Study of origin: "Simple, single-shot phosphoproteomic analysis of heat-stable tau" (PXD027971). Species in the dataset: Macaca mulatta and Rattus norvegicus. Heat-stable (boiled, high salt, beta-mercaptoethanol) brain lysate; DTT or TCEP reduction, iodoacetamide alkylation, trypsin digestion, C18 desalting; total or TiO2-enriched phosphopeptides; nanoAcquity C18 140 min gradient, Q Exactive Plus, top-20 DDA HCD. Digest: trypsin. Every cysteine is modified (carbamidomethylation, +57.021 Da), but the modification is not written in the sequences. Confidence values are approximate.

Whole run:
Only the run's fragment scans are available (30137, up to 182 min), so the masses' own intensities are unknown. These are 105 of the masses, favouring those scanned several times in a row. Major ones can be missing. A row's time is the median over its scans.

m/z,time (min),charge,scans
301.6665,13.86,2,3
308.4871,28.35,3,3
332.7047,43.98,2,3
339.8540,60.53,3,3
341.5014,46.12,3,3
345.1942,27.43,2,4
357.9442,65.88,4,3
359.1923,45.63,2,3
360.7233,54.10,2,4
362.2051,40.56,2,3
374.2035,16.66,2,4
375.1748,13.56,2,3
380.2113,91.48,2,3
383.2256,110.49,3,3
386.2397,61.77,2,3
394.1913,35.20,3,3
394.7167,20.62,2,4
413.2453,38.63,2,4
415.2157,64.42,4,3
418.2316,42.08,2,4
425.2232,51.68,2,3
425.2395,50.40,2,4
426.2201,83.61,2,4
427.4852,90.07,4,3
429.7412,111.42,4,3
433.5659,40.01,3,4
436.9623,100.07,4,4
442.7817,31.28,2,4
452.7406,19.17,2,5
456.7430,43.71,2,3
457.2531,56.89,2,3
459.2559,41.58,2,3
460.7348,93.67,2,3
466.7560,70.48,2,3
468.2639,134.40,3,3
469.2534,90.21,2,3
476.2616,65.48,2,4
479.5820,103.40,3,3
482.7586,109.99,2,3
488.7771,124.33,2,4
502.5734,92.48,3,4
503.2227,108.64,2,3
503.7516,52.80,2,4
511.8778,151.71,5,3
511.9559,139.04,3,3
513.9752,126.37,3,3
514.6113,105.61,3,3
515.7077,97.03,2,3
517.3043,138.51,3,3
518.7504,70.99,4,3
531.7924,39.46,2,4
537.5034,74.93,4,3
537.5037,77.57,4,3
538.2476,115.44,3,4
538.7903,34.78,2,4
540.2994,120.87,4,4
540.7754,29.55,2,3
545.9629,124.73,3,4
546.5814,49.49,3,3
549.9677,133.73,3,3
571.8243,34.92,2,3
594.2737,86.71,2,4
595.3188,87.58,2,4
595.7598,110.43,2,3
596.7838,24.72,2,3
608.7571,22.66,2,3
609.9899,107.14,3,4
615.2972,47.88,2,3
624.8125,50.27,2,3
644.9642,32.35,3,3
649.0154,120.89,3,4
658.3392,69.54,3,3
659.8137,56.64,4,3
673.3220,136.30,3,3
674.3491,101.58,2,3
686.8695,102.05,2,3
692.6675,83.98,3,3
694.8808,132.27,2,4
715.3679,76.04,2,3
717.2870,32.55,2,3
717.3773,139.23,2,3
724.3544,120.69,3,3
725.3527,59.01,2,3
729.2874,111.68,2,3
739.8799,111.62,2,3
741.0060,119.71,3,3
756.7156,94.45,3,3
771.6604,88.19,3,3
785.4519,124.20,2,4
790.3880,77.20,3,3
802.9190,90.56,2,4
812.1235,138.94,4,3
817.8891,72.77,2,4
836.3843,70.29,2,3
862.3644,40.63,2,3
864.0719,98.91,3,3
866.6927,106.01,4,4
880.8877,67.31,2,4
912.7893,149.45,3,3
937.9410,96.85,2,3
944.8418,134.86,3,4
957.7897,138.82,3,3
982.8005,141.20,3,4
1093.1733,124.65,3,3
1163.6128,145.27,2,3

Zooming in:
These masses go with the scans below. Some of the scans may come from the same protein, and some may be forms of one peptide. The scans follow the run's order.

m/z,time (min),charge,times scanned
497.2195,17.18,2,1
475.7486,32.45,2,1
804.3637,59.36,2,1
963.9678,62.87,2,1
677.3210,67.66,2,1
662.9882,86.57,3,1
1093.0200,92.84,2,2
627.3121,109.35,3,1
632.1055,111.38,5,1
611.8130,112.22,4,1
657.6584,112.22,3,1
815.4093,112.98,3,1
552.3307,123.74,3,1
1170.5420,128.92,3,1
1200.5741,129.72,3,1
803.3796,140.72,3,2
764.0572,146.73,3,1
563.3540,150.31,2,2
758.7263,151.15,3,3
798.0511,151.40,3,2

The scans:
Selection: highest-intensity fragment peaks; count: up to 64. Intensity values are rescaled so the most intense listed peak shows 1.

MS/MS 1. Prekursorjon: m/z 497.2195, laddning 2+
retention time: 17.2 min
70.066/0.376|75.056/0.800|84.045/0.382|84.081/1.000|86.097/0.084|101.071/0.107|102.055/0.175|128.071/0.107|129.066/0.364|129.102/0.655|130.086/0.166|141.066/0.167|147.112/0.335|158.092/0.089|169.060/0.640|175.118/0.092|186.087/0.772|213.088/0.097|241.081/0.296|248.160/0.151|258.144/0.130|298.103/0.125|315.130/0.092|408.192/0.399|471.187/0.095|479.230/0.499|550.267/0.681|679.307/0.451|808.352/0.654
Call: GQEEAACTK (prob. 99%)
Source protein: A kinase-anchoring proteins AKAP-5 and AKAP-12 calmodulin (CaM)-binding domain-containing protein (EGK_15252, G7MQ44)
Interpreted peaks: y1 +K 147.11, y2 +T 248.16, y3 +C 408.19, y4 +A 479.23, y5 +A 550.27, y6 +E 679.31, y7 +E 808.35, b2 +GQ 186.09, b3 +E 315.13, y1-18 129.10, y1-17 130.09, b2-17 169.06, b3-17 298.10, a2 158.09, imm E-18 84.05, imm K-17 84.08, imm Q 101.07, imm E 102.06

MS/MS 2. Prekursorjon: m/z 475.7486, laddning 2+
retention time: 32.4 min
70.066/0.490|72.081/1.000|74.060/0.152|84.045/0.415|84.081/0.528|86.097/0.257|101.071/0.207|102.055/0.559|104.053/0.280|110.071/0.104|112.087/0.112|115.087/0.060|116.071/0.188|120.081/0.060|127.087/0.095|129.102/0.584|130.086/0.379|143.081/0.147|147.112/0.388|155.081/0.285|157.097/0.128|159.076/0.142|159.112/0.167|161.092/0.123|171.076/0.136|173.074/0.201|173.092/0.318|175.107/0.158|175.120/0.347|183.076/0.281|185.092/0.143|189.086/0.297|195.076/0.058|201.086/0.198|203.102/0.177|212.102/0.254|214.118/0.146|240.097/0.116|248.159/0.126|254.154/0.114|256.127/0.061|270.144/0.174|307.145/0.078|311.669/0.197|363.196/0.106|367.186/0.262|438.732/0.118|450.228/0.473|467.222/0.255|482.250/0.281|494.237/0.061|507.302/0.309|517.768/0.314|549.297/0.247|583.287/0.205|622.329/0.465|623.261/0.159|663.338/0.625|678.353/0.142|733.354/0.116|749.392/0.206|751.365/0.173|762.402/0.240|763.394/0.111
Call: STVNVSTSR (prob. 99%)
Source protein: High mobility group nucleosome-binding domain-containing protein 3 (HMGN3, A0A1D5QS05)
Interpreted peaks: y1 +R 175.12, y3 +TS 363.20, y4 +S 450.23, y5 +V 549.30, y6 +N 663.34, y7 +V 762.40, b2 +ST 189.09, b2-18 171.08, b3-18 270.14, a2 161.09, imm V 72.08, imm T 74.06, imm R-17 112.09

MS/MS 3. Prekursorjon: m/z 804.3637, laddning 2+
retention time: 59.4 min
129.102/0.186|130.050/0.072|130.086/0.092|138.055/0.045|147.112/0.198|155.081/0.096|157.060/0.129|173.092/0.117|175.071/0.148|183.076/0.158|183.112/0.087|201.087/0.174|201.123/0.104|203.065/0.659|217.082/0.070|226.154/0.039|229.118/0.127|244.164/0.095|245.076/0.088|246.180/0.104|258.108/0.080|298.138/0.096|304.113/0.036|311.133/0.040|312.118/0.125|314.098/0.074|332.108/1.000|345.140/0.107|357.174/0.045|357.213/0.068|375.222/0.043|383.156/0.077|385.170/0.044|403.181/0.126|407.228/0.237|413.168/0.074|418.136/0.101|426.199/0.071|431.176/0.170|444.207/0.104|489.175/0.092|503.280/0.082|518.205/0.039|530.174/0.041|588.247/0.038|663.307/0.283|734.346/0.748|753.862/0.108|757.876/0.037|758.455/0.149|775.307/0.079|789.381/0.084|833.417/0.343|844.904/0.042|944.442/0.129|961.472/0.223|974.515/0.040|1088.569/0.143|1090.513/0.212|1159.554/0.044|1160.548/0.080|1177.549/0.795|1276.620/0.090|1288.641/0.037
Call: SDEVSEQVACQEVK (prob. 99%)
Source protein: A kinase-anchoring proteins AKAP-5 and AKAP-12 calmodulin (CaM)-binding domain-containing protein (EGK_15252, G7MQ44)
Interpreted peaks: y1 +K 147.11, y2 +V 246.18, y3 +E 375.22, y4 +Q 503.28, y5 +C 663.31, y6 +A 734.35, y7 +V 833.42, y8 +Q 961.47, y9 +E 1090.51, y10 +S 1177.55, y11 +V 1276.62, b2 +SD 203.07, b3 +E 332.11, b4 +V 431.18, b5 +S 518.21, b7 +EQ 775.31, y1-18 129.10, y1-17 130.09, y3-18 357.21, y8-17 944.44, b3-18 314.10, b4-18 413.17, a2 175.07, a3 304.11, a4 403.18, EV-28 internal 201.12, SE internal 217.08, EV internal 229.12, DE internal 245.08, EQ internal 258.11, SEQ internal 345.14, EQV internal 357.17, CQE internal 418.14, VSEQ internal 444.21, ACQE internal 489.18

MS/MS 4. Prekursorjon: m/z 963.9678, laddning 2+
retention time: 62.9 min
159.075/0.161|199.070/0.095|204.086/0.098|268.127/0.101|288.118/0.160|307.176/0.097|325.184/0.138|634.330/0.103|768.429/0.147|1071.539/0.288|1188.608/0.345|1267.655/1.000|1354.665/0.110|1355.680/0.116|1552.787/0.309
Call: SAESPTSPVTSDTGSTFKK (prob. 90%)
Source protein: A kinase-anchoring proteins AKAP-5 and AKAP-12 calmodulin (CaM)-binding domain-containing protein (EGK_15252, G7MQ44)
Interpreted peaks: y7 768.43, y10 +TSD 1071.54, y12 +PV 1267.66, y12^2 634.33, y13 +S 1354.67, y15 +PT 1552.79, b2 +SA 159.08, b3 +E 288.12, y13 iso1 1355.68

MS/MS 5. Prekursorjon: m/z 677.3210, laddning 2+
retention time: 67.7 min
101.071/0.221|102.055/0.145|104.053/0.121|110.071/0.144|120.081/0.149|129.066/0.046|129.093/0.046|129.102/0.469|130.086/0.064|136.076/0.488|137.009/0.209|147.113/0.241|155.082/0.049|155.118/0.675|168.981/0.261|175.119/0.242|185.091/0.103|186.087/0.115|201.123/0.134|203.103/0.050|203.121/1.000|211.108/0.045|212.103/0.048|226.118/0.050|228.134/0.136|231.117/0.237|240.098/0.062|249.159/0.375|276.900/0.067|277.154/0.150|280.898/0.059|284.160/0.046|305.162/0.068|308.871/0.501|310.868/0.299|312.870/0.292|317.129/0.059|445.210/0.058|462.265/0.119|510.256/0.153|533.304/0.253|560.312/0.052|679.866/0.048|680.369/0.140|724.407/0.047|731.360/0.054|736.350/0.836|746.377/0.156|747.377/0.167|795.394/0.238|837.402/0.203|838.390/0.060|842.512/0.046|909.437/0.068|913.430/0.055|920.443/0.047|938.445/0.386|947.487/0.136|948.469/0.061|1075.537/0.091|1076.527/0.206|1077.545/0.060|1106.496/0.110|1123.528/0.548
Call: VMGQTTPESFEK (prob. 99%)
Source protein: A kinase-anchoring proteins AKAP-5 and AKAP-12 calmodulin (CaM)-binding domain-containing protein (EGK_15252, G7MQ44)
Interpreted peaks: y1 +K 147.11, y4 +SFE 510.26, y6 +PE 736.35, y7 +T 837.40, y8 +T 938.45, y10 +GQ 1123.53, b2 +VM 231.12, y1-18 129.10, y1-17 130.09, y8-18 920.44, y10-17 1106.50, a2 203.12, MGQ internal 317.13, imm Q 101.07, imm E 102.06, imm M 104.05, imm F 120.08

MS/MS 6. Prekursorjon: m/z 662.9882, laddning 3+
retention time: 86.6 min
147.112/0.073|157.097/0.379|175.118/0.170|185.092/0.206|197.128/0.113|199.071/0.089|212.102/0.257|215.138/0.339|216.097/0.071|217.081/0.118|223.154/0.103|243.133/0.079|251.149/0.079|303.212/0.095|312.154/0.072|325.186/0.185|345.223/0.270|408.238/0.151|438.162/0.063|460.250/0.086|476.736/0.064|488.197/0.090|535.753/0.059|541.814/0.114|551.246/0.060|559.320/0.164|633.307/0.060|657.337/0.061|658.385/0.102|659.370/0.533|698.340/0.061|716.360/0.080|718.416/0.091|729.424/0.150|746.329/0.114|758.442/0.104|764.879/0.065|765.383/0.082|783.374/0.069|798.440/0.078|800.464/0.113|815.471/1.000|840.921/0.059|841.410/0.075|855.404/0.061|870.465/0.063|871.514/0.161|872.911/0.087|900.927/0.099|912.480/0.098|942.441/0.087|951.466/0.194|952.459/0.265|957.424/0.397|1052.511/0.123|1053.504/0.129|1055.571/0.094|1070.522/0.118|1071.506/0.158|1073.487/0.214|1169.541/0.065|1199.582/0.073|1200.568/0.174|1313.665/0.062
Call: ELSESQGHTM(ox)AAAVVDGIR (prob. 99%)
Source protein: A kinase-anchoring proteins AKAP-5 and AKAP-12 calmodulin (CaM)-binding domain-containing protein (EGK_15252, G7MQ44)
Interpreted peaks: y1 +R 175.12, y3 +GI 345.22, y4 +D 460.25, y5 +V 559.32, y6 +V 658.39, y7 +A 729.42, y8 +A 800.46, y13 1313.67, y13^2 657.34, y15^2 +SQ 764.88, y17^2 +SE 872.91, b2 +EL 243.13, y17-64^2 840.92, b3-18 312.15, a2 215.14, y15^2 iso1 765.38

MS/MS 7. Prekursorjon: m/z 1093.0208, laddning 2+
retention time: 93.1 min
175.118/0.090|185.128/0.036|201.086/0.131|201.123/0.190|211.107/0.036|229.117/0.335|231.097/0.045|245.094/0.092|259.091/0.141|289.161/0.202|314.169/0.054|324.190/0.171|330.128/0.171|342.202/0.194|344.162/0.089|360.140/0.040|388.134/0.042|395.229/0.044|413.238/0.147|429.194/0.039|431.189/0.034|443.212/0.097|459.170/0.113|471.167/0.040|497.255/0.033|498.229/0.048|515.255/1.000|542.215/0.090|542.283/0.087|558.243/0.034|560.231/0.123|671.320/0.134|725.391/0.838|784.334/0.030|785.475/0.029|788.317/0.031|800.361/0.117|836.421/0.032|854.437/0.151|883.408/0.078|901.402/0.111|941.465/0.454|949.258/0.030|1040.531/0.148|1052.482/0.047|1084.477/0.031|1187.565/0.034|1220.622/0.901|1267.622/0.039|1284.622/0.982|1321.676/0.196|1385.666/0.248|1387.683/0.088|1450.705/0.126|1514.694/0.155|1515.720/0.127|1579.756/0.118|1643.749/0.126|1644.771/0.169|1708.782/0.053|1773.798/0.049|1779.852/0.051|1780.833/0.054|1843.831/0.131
Call: EVIAEEETPM(ox)VSEPLPENR (prob. 99%)
Source protein: A kinase-anchoring proteins AKAP-5 and AKAP-12 calmodulin (CaM)-binding domain-containing protein (EGK_15252, G7MQ44)
Interpreted peaks: y1 +R 175.12, y2 +N 289.16, y4 +PE 515.26, y6 +PL 725.39, y7 +E 854.44, y8 +S 941.47, y9 +V 1040.53, y10 +M(ox) 1187.57, y11 +P 1284.62, y12 +T 1385.67, y13 +E 1514.69, y14 +E 1643.75, y16 +AE 1843.83, b2 +EV 229.12, b3 +I 342.20, b4 +A 413.24, b5 +E 542.28, b6 +E 671.32, b7 +E 800.36, b8 +T 901.40, y4-17 498.23, y7-18 836.42, y11-64 1220.62, y12-64 1321.68, y13-64 1450.71, y14-64 1579.76, b2-18 211.11, b3-18 324.19, b4-18 395.23, b8-18 883.41, a2 201.12, IA internal 185.13, AE internal 201.09, ET internal 231.10, PM(ox) internal 245.09, EE internal 259.09, IAE internal 314.17, AEE internal 330.13, PM(ox)V internal 344.16, EET internal 360.14, EEE internal 388.13, IAEE internal 443.21, AEEE internal 459.17

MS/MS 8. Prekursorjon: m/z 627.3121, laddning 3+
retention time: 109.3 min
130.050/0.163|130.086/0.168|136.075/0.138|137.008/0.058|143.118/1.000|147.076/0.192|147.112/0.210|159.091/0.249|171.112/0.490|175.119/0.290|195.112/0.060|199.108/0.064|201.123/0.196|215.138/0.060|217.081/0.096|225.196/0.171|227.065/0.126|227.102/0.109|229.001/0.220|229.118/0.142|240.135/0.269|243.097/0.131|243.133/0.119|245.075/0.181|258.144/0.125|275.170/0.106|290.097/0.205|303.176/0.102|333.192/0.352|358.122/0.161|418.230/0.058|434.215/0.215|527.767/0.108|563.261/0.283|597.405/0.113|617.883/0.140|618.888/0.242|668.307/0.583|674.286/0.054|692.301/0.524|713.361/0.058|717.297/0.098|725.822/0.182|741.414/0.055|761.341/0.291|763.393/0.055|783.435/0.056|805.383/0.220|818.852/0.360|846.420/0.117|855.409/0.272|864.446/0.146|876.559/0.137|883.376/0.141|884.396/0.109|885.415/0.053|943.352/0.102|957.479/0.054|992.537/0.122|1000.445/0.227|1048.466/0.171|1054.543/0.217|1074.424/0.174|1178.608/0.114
Call: GLSSDLEGEKTTSLEWK (prob. 99%)
Source protein: A kinase-anchoring proteins AKAP-5 and AKAP-12 calmodulin (CaM)-binding domain-containing protein (EGK_15252, G7MQ44)
Interpreted peaks: y1 +K 147.11, y2 +W 333.19, y6 763.39, y7 +T 864.45, y8 +K 992.54, y10 +GE 1178.61, y15^2 855.41, b2 +GL 171.11, b3 +S 258.14, y1-17 130.09, b3-18 240.14, a2 143.12, SSD internal 290.10, KTTS internal 418.23, imm W 159.09

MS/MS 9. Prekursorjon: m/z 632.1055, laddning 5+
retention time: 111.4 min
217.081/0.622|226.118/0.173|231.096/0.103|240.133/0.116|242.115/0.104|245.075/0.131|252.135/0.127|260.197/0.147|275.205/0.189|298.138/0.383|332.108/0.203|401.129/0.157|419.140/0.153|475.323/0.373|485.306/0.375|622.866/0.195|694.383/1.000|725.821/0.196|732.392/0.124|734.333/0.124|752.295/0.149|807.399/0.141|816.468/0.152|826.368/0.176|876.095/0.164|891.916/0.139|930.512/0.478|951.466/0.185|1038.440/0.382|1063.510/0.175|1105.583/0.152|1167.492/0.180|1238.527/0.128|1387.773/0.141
Call: SEDSIAGSGVEHSTPDAEPGKEESWVSIKK (prob. 60%)
Source protein: A kinase-anchoring proteins AKAP-5 and AKAP-12 calmodulin (CaM)-binding domain-containing protein (EGK_15252, G7MQ44), if the peptide is right
Interpreted peaks: y2 +KK 275.21, y4 +SI 475.32, y9 1105.58, y12 +PGK 1387.77, y12^2 694.38, b2 +SE 217.08, b3 +D 332.11, b4 +S 419.14, b4-18 401.13, b13-18 1238.53, ED internal 245.08, AEP internal 298.14

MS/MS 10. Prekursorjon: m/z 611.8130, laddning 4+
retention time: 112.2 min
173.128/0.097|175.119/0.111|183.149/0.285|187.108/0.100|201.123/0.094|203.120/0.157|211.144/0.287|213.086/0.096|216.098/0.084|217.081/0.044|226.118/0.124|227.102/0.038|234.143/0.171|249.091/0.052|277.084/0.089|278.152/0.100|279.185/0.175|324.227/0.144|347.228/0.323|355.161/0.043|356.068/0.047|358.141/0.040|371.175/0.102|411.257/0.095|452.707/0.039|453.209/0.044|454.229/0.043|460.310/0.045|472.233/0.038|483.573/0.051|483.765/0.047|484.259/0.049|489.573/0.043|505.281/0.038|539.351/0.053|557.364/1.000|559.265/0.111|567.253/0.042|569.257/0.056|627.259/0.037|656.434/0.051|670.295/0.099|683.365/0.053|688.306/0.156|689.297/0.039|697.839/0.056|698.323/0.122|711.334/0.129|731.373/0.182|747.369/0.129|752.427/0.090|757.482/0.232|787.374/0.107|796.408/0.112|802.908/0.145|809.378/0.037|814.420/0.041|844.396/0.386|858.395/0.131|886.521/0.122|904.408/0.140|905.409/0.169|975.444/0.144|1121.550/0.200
Call: M(ox)EDTLEHTDKGVSVETVPILSK (prob. 90%)
Source protein: A kinase-anchoring proteins AKAP-5 and AKAP-12 calmodulin (CaM)-binding domain-containing protein (EGK_15252, G7MQ44)
Interpreted peaks: y2 +SK 234.14, y3 +L 347.23, y4 +I 460.31, y5 +P 557.36, y5^2 279.19, y6 +V 656.43, y7 +T 757.48, y8 +E 886.52, b2 +M(ox)E 277.08, y5-18 539.35, b2-64 213.09, a2 249.09, PIL internal 324.23, TVPI internal 411.26

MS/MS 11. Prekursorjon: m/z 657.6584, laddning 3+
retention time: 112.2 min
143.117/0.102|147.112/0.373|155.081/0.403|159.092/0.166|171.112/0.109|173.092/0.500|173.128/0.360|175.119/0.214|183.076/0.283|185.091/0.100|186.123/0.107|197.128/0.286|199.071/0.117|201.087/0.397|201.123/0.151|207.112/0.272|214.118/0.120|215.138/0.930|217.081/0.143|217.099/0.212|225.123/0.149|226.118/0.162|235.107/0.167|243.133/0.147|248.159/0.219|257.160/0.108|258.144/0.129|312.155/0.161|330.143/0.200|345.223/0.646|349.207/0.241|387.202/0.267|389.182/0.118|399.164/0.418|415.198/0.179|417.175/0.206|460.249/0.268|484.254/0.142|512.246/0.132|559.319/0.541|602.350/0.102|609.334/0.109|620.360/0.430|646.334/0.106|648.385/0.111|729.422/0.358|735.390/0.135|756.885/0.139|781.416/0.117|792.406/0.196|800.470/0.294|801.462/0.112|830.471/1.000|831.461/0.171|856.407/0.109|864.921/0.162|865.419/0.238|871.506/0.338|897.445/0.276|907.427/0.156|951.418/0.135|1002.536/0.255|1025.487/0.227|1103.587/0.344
Relative to scan 6, this peptide measures about 15.99 Da lighter. The peaks in common include that scan's b2, y1, y3, y4, y5, y7 and y8. Moved by the same mass, divided by the ion's charge: scan 6's y15^2 to 756.89, y17^2 to 864.92.
Call: ELSESQGHTMAAAVVDGIR (prob. 99%)
Source protein: A kinase-anchoring proteins AKAP-5 and AKAP-12 calmodulin (CaM)-binding domain-containing protein (EGK_15252, G7MQ44)
Interpreted peaks: y1 +R 175.12, y3 +GI 345.22, y4 +D 460.25, y5 +V 559.32, y7 +AV 729.42, y8 +A 800.47, y9 +A 871.51, y10 +M 1002.54, y11 +T 1103.59, y15^2 756.89, y17^2 +SE 864.92, b2 +EL 243.13, y17-17^2 856.41, b2-18 225.12, b3-18 312.16, b9-18 951.42, a2 215.14, AAA internal 214.12, y17^2 iso1 865.42

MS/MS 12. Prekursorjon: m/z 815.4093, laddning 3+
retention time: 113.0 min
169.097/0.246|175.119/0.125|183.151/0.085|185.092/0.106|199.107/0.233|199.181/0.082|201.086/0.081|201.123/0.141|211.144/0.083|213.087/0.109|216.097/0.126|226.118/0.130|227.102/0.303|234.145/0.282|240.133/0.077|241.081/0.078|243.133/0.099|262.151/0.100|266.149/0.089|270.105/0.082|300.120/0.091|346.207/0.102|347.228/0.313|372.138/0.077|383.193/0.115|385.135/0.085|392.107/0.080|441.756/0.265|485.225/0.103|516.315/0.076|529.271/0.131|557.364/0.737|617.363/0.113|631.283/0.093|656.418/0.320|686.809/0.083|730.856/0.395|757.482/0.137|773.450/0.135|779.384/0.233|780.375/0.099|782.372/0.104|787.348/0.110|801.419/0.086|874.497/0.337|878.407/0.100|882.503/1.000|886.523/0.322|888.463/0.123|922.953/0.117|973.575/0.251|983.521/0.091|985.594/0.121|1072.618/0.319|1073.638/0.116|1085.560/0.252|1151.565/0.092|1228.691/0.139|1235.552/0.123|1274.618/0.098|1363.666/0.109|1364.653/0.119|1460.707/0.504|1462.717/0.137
The same neutral mass as scan 10, at another charge. Recurring here: scan 10's y2, y3, y5, y7 and y8.
Call: M(ox)EDTLEHTDKGVSVETVPILSK (prob. 90%)
Source protein: A kinase-anchoring proteins AKAP-5 and AKAP-12 calmodulin (CaM)-binding domain-containing protein (EGK_15252, G7MQ44)
Interpreted peaks: y2 +SK 234.15, y3 +L 347.23, y5 +PI 557.36, y7 +TV 757.48, y8 +E 886.52, y9 +V 985.59, y10 +S 1072.62, b3 +M(ox)ED 392.11, b12^2 686.81, b2-64 213.09

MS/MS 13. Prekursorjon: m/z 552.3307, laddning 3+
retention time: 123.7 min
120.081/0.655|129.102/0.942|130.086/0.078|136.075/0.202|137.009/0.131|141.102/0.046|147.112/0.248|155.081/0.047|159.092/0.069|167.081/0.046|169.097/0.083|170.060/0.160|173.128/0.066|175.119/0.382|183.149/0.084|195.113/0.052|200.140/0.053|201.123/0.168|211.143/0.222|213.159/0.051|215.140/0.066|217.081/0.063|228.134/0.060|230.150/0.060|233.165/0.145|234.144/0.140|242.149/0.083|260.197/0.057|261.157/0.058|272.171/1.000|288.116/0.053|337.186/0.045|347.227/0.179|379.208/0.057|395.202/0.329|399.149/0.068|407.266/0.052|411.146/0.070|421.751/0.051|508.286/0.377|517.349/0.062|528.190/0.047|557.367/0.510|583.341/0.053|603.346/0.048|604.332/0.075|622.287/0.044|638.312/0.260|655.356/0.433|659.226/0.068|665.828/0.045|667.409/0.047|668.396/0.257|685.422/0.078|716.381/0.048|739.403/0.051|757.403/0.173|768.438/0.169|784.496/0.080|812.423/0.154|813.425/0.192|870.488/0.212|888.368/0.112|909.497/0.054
Call: no peptide assigned
Several fragments fit a peptide of similar m/z: KKELEEIVQPIISK/3 at m/z 552.00, with y1 147.11, y2 234.14, y3 347.23, y5 557.37, y6 685.42, y7 784.50, b7 870.49

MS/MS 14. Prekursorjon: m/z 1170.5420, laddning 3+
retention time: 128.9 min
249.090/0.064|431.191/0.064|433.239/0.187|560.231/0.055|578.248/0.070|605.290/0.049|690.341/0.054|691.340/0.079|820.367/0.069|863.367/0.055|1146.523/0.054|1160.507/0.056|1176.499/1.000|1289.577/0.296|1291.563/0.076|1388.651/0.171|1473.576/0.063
Call: TM(ox)TVEIEGSTVNDQQLEEVVLPSEEEGDGAGTK at M+2 (prob. 55%) / TM(ox)TVEIEGSTVN(deam)DQQLEEVVLPSEEEGDGAGTK at M+1 (prob. 25%) / TM(ox)TVEIEGSTVNDQ(deam)QLEEVVLPSEEEGDGAGTK at M+1 (prob. 5%) / TM(ox)TVEIEGSTVNDQQ(deam)LEEVVLPSEEEGDGAGTK at M+1 (prob. 5%)
Deamidation and a 13C precursor both add about 1 Da.
Source protein: A kinase-anchoring proteins AKAP-5 and AKAP-12 calmodulin (CaM)-binding domain-containing protein (EGK_15252, G7MQ44)
Interpreted peaks, taking the likeliest candidate: y5 433.24, y7 +GD 605.29, y9 +EE 863.37, y12 +PSE 1176.50, y13 +L 1289.58, y14 +V 1388.65, b2 +TM(ox) 249.09, b5 +TVE 578.25, b6 +I 691.34, b7 +E 820.37, b4-18 431.19, b5-18 560.23, b11-18 1146.52

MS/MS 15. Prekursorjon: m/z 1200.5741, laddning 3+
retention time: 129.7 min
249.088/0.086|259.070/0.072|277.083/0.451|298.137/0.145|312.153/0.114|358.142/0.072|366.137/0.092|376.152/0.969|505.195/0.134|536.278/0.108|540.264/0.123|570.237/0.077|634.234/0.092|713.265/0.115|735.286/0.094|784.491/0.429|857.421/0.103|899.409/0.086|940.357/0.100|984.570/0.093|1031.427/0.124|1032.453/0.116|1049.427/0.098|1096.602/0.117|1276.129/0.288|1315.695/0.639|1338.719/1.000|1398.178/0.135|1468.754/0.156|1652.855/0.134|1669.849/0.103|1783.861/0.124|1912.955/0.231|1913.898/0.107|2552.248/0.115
Call: M(ox)EVEETAGSVPAEELVEMNAEPQEAEPAKELVK (prob. 90%)
Source protein: A kinase-anchoring proteins AKAP-5 and AKAP-12 calmodulin (CaM)-binding domain-containing protein (EGK_15252, G7MQ44)
Interpreted peaks: y7 784.49, y9 +AE 984.57, y12 +PQE 1338.72, y15 +NAE 1652.86, y16 +M 1783.86, y17 +E 1912.96, y23^2 1276.13, b2 +M(ox)E 277.08, b3 +V 376.15, b4 +E 505.20, b5 +E 634.23, b6 +T 735.29, b10 1049.43, y10-17 1096.60, b2-18 259.07, b3-64 312.15, b3-18 358.14, b5-64 570.24, b10-18 1031.43, a2 249.09, PAE internal 298.14, PAEEL internal 540.26

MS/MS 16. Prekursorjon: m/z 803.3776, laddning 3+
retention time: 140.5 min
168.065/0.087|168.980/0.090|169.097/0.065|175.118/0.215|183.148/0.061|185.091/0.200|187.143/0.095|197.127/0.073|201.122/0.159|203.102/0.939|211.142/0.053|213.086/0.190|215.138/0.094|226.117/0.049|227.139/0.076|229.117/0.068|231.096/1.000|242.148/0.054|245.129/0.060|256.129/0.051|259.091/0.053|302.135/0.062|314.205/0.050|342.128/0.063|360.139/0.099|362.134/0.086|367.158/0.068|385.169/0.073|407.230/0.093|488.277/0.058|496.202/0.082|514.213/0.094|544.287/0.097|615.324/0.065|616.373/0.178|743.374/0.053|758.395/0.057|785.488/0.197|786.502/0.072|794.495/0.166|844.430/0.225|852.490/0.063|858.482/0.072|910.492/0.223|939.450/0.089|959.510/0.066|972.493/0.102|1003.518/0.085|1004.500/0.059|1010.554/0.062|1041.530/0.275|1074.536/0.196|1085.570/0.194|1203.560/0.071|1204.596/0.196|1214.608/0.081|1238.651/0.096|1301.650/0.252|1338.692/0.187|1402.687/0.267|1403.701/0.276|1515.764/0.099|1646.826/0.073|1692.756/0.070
Call: TEETATEMLTSELQTQAHM(ox)IK (prob. 90%)
Source protein: A kinase-anchoring proteins AKAP-5 and AKAP-12 calmodulin (CaM)-binding domain-containing protein (EGK_15252, G7MQ44)
Interpreted peaks: y3 +M(ox)IK 407.23, y4 +H 544.29, y5 +A 615.32, y6 +Q 743.37, y7 +T 844.43, y8 +Q 972.49, y9 +L 1085.57, y10 +E 1214.61, y11 +S 1301.65, y12 +T 1402.69, y13 +L 1515.76, y13^2 758.40, y14 +M 1646.83, b2 +TE 231.10, b3 +E 360.14, y12-64 1338.69, b2-18 213.09, b3-18 342.13, b5-18 514.21, a2 203.10, LT-28 internal 187.14, LT-18 internal 197.13, LT internal 215.14, LQ internal 242.15, ML internal 245.13, EE internal 259.09, ETA internal 302.14, TEM internal 362.13, y12 iso1 1403.70

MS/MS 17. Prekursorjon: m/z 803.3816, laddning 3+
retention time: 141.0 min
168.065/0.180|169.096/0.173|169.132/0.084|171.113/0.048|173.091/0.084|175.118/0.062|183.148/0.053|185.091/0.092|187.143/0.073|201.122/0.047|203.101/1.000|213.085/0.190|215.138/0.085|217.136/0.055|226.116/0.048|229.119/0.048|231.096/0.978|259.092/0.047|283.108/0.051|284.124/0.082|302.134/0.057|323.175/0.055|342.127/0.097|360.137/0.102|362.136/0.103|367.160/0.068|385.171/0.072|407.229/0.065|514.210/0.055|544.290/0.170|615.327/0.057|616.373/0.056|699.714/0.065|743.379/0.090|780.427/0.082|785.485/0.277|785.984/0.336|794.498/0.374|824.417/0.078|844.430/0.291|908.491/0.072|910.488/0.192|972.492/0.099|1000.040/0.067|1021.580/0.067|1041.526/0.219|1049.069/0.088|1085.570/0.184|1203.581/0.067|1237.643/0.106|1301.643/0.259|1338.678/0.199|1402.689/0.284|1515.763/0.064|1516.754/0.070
The same precursor as scan 16. Shared peaks include that scan's y5, y6, y7, y8, y9, y11, y12 and y13.
Call: TEETATEMLTSELQTQAHM(ox)IK (prob. 99%)
Source protein: A kinase-anchoring proteins AKAP-5 and AKAP-12 calmodulin (CaM)-binding domain-containing protein (EGK_15252, G7MQ44)
Interpreted peaks: y3 +M(ox)IK 407.23, y4 +H 544.29, y5 +A 615.33, y6 +Q 743.38, y7 +T 844.43, y8 +Q 972.49, y9 +L 1085.57, y11 +SE 1301.64, y12 +T 1402.69, y13 +L 1515.76, b2 +TE 231.10, b3 +E 360.14, y7-64 780.43, y8-64 908.49, y11-64 1237.64, b2-18 213.09, b3-18 342.13, b5-18 514.21, a2 203.10, TA internal 173.09, LT-28 internal 187.14, LT internal 215.14, EE internal 259.09, ETA-18 internal 284.12, ETA internal 302.13, TEM internal 362.14, y13 iso1 1516.75

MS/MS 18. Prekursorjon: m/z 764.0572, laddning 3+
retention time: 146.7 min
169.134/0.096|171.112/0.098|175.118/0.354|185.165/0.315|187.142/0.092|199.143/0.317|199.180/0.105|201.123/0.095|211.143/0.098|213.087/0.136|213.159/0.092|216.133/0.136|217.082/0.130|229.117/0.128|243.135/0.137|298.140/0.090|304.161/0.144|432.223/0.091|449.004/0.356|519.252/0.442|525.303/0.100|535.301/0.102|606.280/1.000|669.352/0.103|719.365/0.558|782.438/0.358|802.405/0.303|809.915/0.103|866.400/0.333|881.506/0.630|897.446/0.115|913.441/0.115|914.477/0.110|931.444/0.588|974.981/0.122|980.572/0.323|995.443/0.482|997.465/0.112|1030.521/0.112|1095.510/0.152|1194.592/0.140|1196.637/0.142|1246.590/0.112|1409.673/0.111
Call: VLSKPAEGVVSEVEM(ox)LSSQER (prob. 99%)
Source protein: A kinase-anchoring proteins AKAP-5 and AKAP-12 calmodulin (CaM)-binding domain-containing protein (EGK_15252, G7MQ44)
Interpreted peaks: y1 +R 175.12, y2 +E 304.16, y3 +Q 432.22, y4 +S 519.25, y5 +S 606.28, y6 +L 719.37, y7 +M(ox) 866.40, y8 +E 995.44, b2 +VL 213.16, b8 782.44, b9 +V 881.51, b10 +V 980.57, b12 +SE 1196.64, y7-64 802.41, y8-64 931.44, y11-64 1246.59, b11-18^2 525.30, a2 185.17, VV internal 199.14, LS internal 201.12, SK internal 216.13, SE internal 217.08, EV internal 229.12, PAE internal 298.14

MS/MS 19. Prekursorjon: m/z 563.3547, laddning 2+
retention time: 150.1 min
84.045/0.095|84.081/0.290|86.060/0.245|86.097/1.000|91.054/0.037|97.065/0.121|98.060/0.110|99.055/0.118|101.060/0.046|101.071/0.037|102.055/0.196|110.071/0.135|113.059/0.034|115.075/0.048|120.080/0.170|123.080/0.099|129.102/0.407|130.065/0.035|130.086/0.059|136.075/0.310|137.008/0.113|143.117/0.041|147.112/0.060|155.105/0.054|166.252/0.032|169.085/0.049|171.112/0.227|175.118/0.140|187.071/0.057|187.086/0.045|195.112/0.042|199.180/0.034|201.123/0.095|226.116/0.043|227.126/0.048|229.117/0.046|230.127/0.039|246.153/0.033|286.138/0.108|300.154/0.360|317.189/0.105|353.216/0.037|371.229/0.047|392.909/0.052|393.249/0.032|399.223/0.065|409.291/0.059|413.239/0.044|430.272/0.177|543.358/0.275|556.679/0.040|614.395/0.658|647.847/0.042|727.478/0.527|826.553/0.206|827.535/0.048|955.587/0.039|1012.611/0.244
Call: LGEVLALLAAR (prob. 99%)
Source protein: PNMA-like protein 2 (PNMAL2, I2CXE0)
Interpreted peaks: y1 +R 175.12, y2 +A 246.15, y3 +A 317.19, y4 +L 430.27, y5 +L 543.36, y6 +A 614.40, y7 +L 727.48, y8 +V 826.55, y9 +E 955.59, y10 +G 1012.61, b2 +LG 171.11, b3 +E 300.15, b4 +V 399.22, a2 143.12, a4 371.23, GE internal 187.07, EV-28 internal 201.12, EV internal 229.12, GEV internal 286.14, EVLA internal 413.24, imm E-18 84.05, imm L/I 86.10, imm E 102.06

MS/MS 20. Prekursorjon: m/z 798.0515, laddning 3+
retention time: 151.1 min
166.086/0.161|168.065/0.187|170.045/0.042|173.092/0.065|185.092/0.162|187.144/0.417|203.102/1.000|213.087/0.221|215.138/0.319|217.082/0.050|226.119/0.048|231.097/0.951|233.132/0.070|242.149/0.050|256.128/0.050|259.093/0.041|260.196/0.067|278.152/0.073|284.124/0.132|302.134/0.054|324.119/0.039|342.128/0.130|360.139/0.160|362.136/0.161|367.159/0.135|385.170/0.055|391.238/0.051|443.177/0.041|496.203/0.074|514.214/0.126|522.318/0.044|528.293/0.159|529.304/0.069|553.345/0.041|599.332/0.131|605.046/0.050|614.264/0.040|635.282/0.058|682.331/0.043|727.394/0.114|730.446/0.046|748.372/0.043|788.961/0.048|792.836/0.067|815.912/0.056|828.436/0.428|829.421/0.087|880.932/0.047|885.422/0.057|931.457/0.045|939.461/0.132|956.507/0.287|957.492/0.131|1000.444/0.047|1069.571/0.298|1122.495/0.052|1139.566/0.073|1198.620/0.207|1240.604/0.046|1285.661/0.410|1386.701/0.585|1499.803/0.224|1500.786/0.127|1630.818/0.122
Relative to scan 16, this peptide measures about 15.98 Da lighter. The peaks in common include that scan's b2 and b3. Moved by the same mass: scan 16's y5 to 599.33, y6 to 727.39, y7 to 828.44, y8 to 956.51, y9 to 1069.57.
Call: TEETATEMLTSELQTQAHMIK (prob. 99%)
Source protein: A kinase-anchoring proteins AKAP-5 and AKAP-12 calmodulin (CaM)-binding domain-containing protein (EGK_15252, G7MQ44)
Interpreted peaks: y2 +IK 260.20, y3 +M 391.24, y4 +H 528.29, y5 +A 599.33, y6 +Q 727.39, y7 +T 828.44, y8 +Q 956.51, y9 +L 1069.57, y10 +E 1198.62, y11 +S 1285.66, y12 +T 1386.70, y13 +L 1499.80, y14 +M 1630.82, y14^2 815.91, b2 +TE 231.10, b3 +E 360.14, y8-17 939.46, y17-18^2 957.49, b2-18 213.09, b3-18 342.13, b4-18 443.18, b5-18 514.21, a2 203.10, TA internal 173.09, LT-28 internal 187.14, LT internal 215.14, SE internal 217.08, LQ internal 242.15, EE internal 259.09, ETA-18 internal 284.12, ETA internal 302.13, TEM internal 362.14

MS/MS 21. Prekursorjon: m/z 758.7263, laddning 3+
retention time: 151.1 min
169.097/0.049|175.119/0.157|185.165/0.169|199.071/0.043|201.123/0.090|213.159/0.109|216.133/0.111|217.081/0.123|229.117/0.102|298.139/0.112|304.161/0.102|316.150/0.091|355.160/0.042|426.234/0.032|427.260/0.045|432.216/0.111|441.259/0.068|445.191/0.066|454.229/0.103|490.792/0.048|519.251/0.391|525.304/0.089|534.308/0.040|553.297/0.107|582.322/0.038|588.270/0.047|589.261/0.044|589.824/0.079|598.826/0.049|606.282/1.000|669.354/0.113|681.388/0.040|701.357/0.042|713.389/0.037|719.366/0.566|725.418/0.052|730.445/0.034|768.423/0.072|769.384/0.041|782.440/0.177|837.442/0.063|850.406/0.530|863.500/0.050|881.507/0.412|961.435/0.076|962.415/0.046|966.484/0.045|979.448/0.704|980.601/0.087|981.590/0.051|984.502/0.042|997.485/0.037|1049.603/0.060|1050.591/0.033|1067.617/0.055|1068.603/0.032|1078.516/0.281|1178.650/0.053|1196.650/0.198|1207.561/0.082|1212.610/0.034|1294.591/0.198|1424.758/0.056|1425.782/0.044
Against scan 18, the neutral mass is about 15.99 Da lighter. The peaks in common include that scan's b9, b12, y1, y2, y3, y4, y5 and y6. Shifted by that mass: that scan's y7 to 850.41, y8 to 979.45.
Call: VLSKPAEGVVSEVEMLSSQER (prob. 99%)
Source protein: A kinase-anchoring proteins AKAP-5 and AKAP-12 calmodulin (CaM)-binding domain-containing protein (EGK_15252, G7MQ44)
Interpreted peaks: y1 +R 175.12, y2 +E 304.16, y3 +Q 432.22, y4 +S 519.25, y5 +S 606.28, y6 +L 719.37, y7 +M 850.41, y8 +E 979.45, y9 +V 1078.52, y10 +E 1207.56, y11 +S 1294.59, b2 +VL 213.16, b7 725.42, b8 +G 782.44, b9 +V 881.51, b9^2 441.26, b10^2 +V 490.79, b11 +S 1067.62, b11^2 534.31, b12 +E 1196.65, b12^2 598.83, b14 +VE 1424.76, y5-18 588.27, y5-17 589.26, y6-18 701.36, y8-18 961.44, y8-17 962.42, b9-18 863.50, b11-18 1049.60, b11-18^2 525.30, b12-18 1178.65, b12-18^2 589.82, a2 185.17, PA internal 169.10, SE-18 internal 199.07, LS internal 201.12, SK internal 216.13, SE internal 217.08, EV internal 229.12, PAE internal 298.14, VSE internal 316.15, PAEG internal 355.16, KPAE internal 426.23, SEVE internal 445.19, PAEGV internal 454.23, PAEGVV internal 553.30

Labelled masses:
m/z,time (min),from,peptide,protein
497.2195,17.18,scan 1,GQEEAACTK,A kinase-anchoring proteins AKAP-5 and AKAP-12 calmodulin (CaM)-binding domain-containing protein (G7MQ44)
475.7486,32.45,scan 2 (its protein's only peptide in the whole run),STVNVSTSR,HMGN3 (rests on one peptide)
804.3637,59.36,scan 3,SDEVSEQVACQEVK,A kinase-anchoring proteins AKAP-5 and AKAP-12 calmodulin (CaM)-binding domain-containing protein (G7MQ44)
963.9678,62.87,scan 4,SAESPTSPVTSDTGSTFKK,A kinase-anchoring proteins AKAP-5 and AKAP-12 calmodulin (CaM)-binding domain-containing protein (G7MQ44)
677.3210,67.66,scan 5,VMGQTTPESFEK,A kinase-anchoring proteins AKAP-5 and AKAP-12 calmodulin (CaM)-binding domain-containing protein (G7MQ44)
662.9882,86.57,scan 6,ELSESQGHTM(ox)AAAVVDGIR,A kinase-anchoring proteins AKAP-5 and AKAP-12 calmodulin (CaM)-binding domain-containing protein (G7MQ44)
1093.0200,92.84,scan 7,EVIAEEETPM(ox)VSEPLPENR,A kinase-anchoring proteins AKAP-5 and AKAP-12 calmodulin (CaM)-binding domain-containing protein (G7MQ44)
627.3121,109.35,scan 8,GLSSDLEGEKTTSLEWK,A kinase-anchoring proteins AKAP-5 and AKAP-12 calmodulin (CaM)-binding domain-containing protein (G7MQ44)
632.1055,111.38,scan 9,SEDSIAGSGVEHSTPDAEPGKEESWVSIKK (uncertain),"A kinase-anchoring proteins AKAP-5 and AKAP-12 calmodulin (CaM)-binding domain-containing protein (G7MQ44), if the peptide is right"
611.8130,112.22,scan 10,M(ox)EDTLEHTDKGVSVETVPILSK,A kinase-anchoring proteins AKAP-5 and AKAP-12 calmodulin (CaM)-binding domain-containing protein (G7MQ44)
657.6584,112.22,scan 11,ELSESQGHTMAAAVVDGIR,A kinase-anchoring proteins AKAP-5 and AKAP-12 calmodulin (CaM)-binding domain-containing protein (G7MQ44)
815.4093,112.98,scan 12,M(ox)EDTLEHTDKGVSVETVPILSK,A kinase-anchoring proteins AKAP-5 and AKAP-12 calmodulin (CaM)-binding domain-containing protein (G7MQ44)
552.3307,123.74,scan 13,unknown,-
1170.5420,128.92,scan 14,TM(ox)TVEIEGSTVNDQQLEEVVLPSEEEGDGAGTK at M+2 (uncertain),A kinase-anchoring proteins AKAP-5 and AKAP-12 calmodulin (CaM)-binding domain-containing protein (G7MQ44)
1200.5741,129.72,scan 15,M(ox)EVEETAGSVPAEELVEMNAEPQEAEPAKELVK,A kinase-anchoring proteins AKAP-5 and AKAP-12 calmodulin (CaM)-binding domain-containing protein (G7MQ44)
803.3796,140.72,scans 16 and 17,TEETATEMLTSELQTQAHM(ox)IK,A kinase-anchoring proteins AKAP-5 and AKAP-12 calmodulin (CaM)-binding domain-containing protein (G7MQ44)
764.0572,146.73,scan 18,VLSKPAEGVVSEVEM(ox)LSSQER,A kinase-anchoring proteins AKAP-5 and AKAP-12 calmodulin (CaM)-binding domain-containing protein (G7MQ44)
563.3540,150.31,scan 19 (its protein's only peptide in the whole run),LGEVLALLAAR,PNMAL2 (rests on one peptide)
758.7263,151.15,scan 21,VLSKPAEGVVSEVEMLSSQER,A kinase-anchoring proteins AKAP-5 and AKAP-12 calmodulin (CaM)-binding domain-containing protein (G7MQ44)
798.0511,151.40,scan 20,TEETATEMLTSELQTQAHMIK,A kinase-anchoring proteins AKAP-5 and AKAP-12 calmodulin (CaM)-binding domain-containing protein (G7MQ44)

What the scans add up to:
- Scans 1, 3, 4, 5, 6, 7, 8, 10, 11, 12, 14, 15, 16, 17, 18, 20 and 21: 12 peptides of A kinase-anchoring proteins AKAP-5 and AKAP-12 calmodulin (CaM)-binding domain-containing protein (EGK_15252, G7MQ44). These scans cover residues 227-245, 379-411, 434-454, 829-847, 886-904, 1057-1068, 1185-1206, 1347-1355, 1441-1471, 1511-1531 and 1588-1620 of its 1729 residues. Scan 9 may belong here too.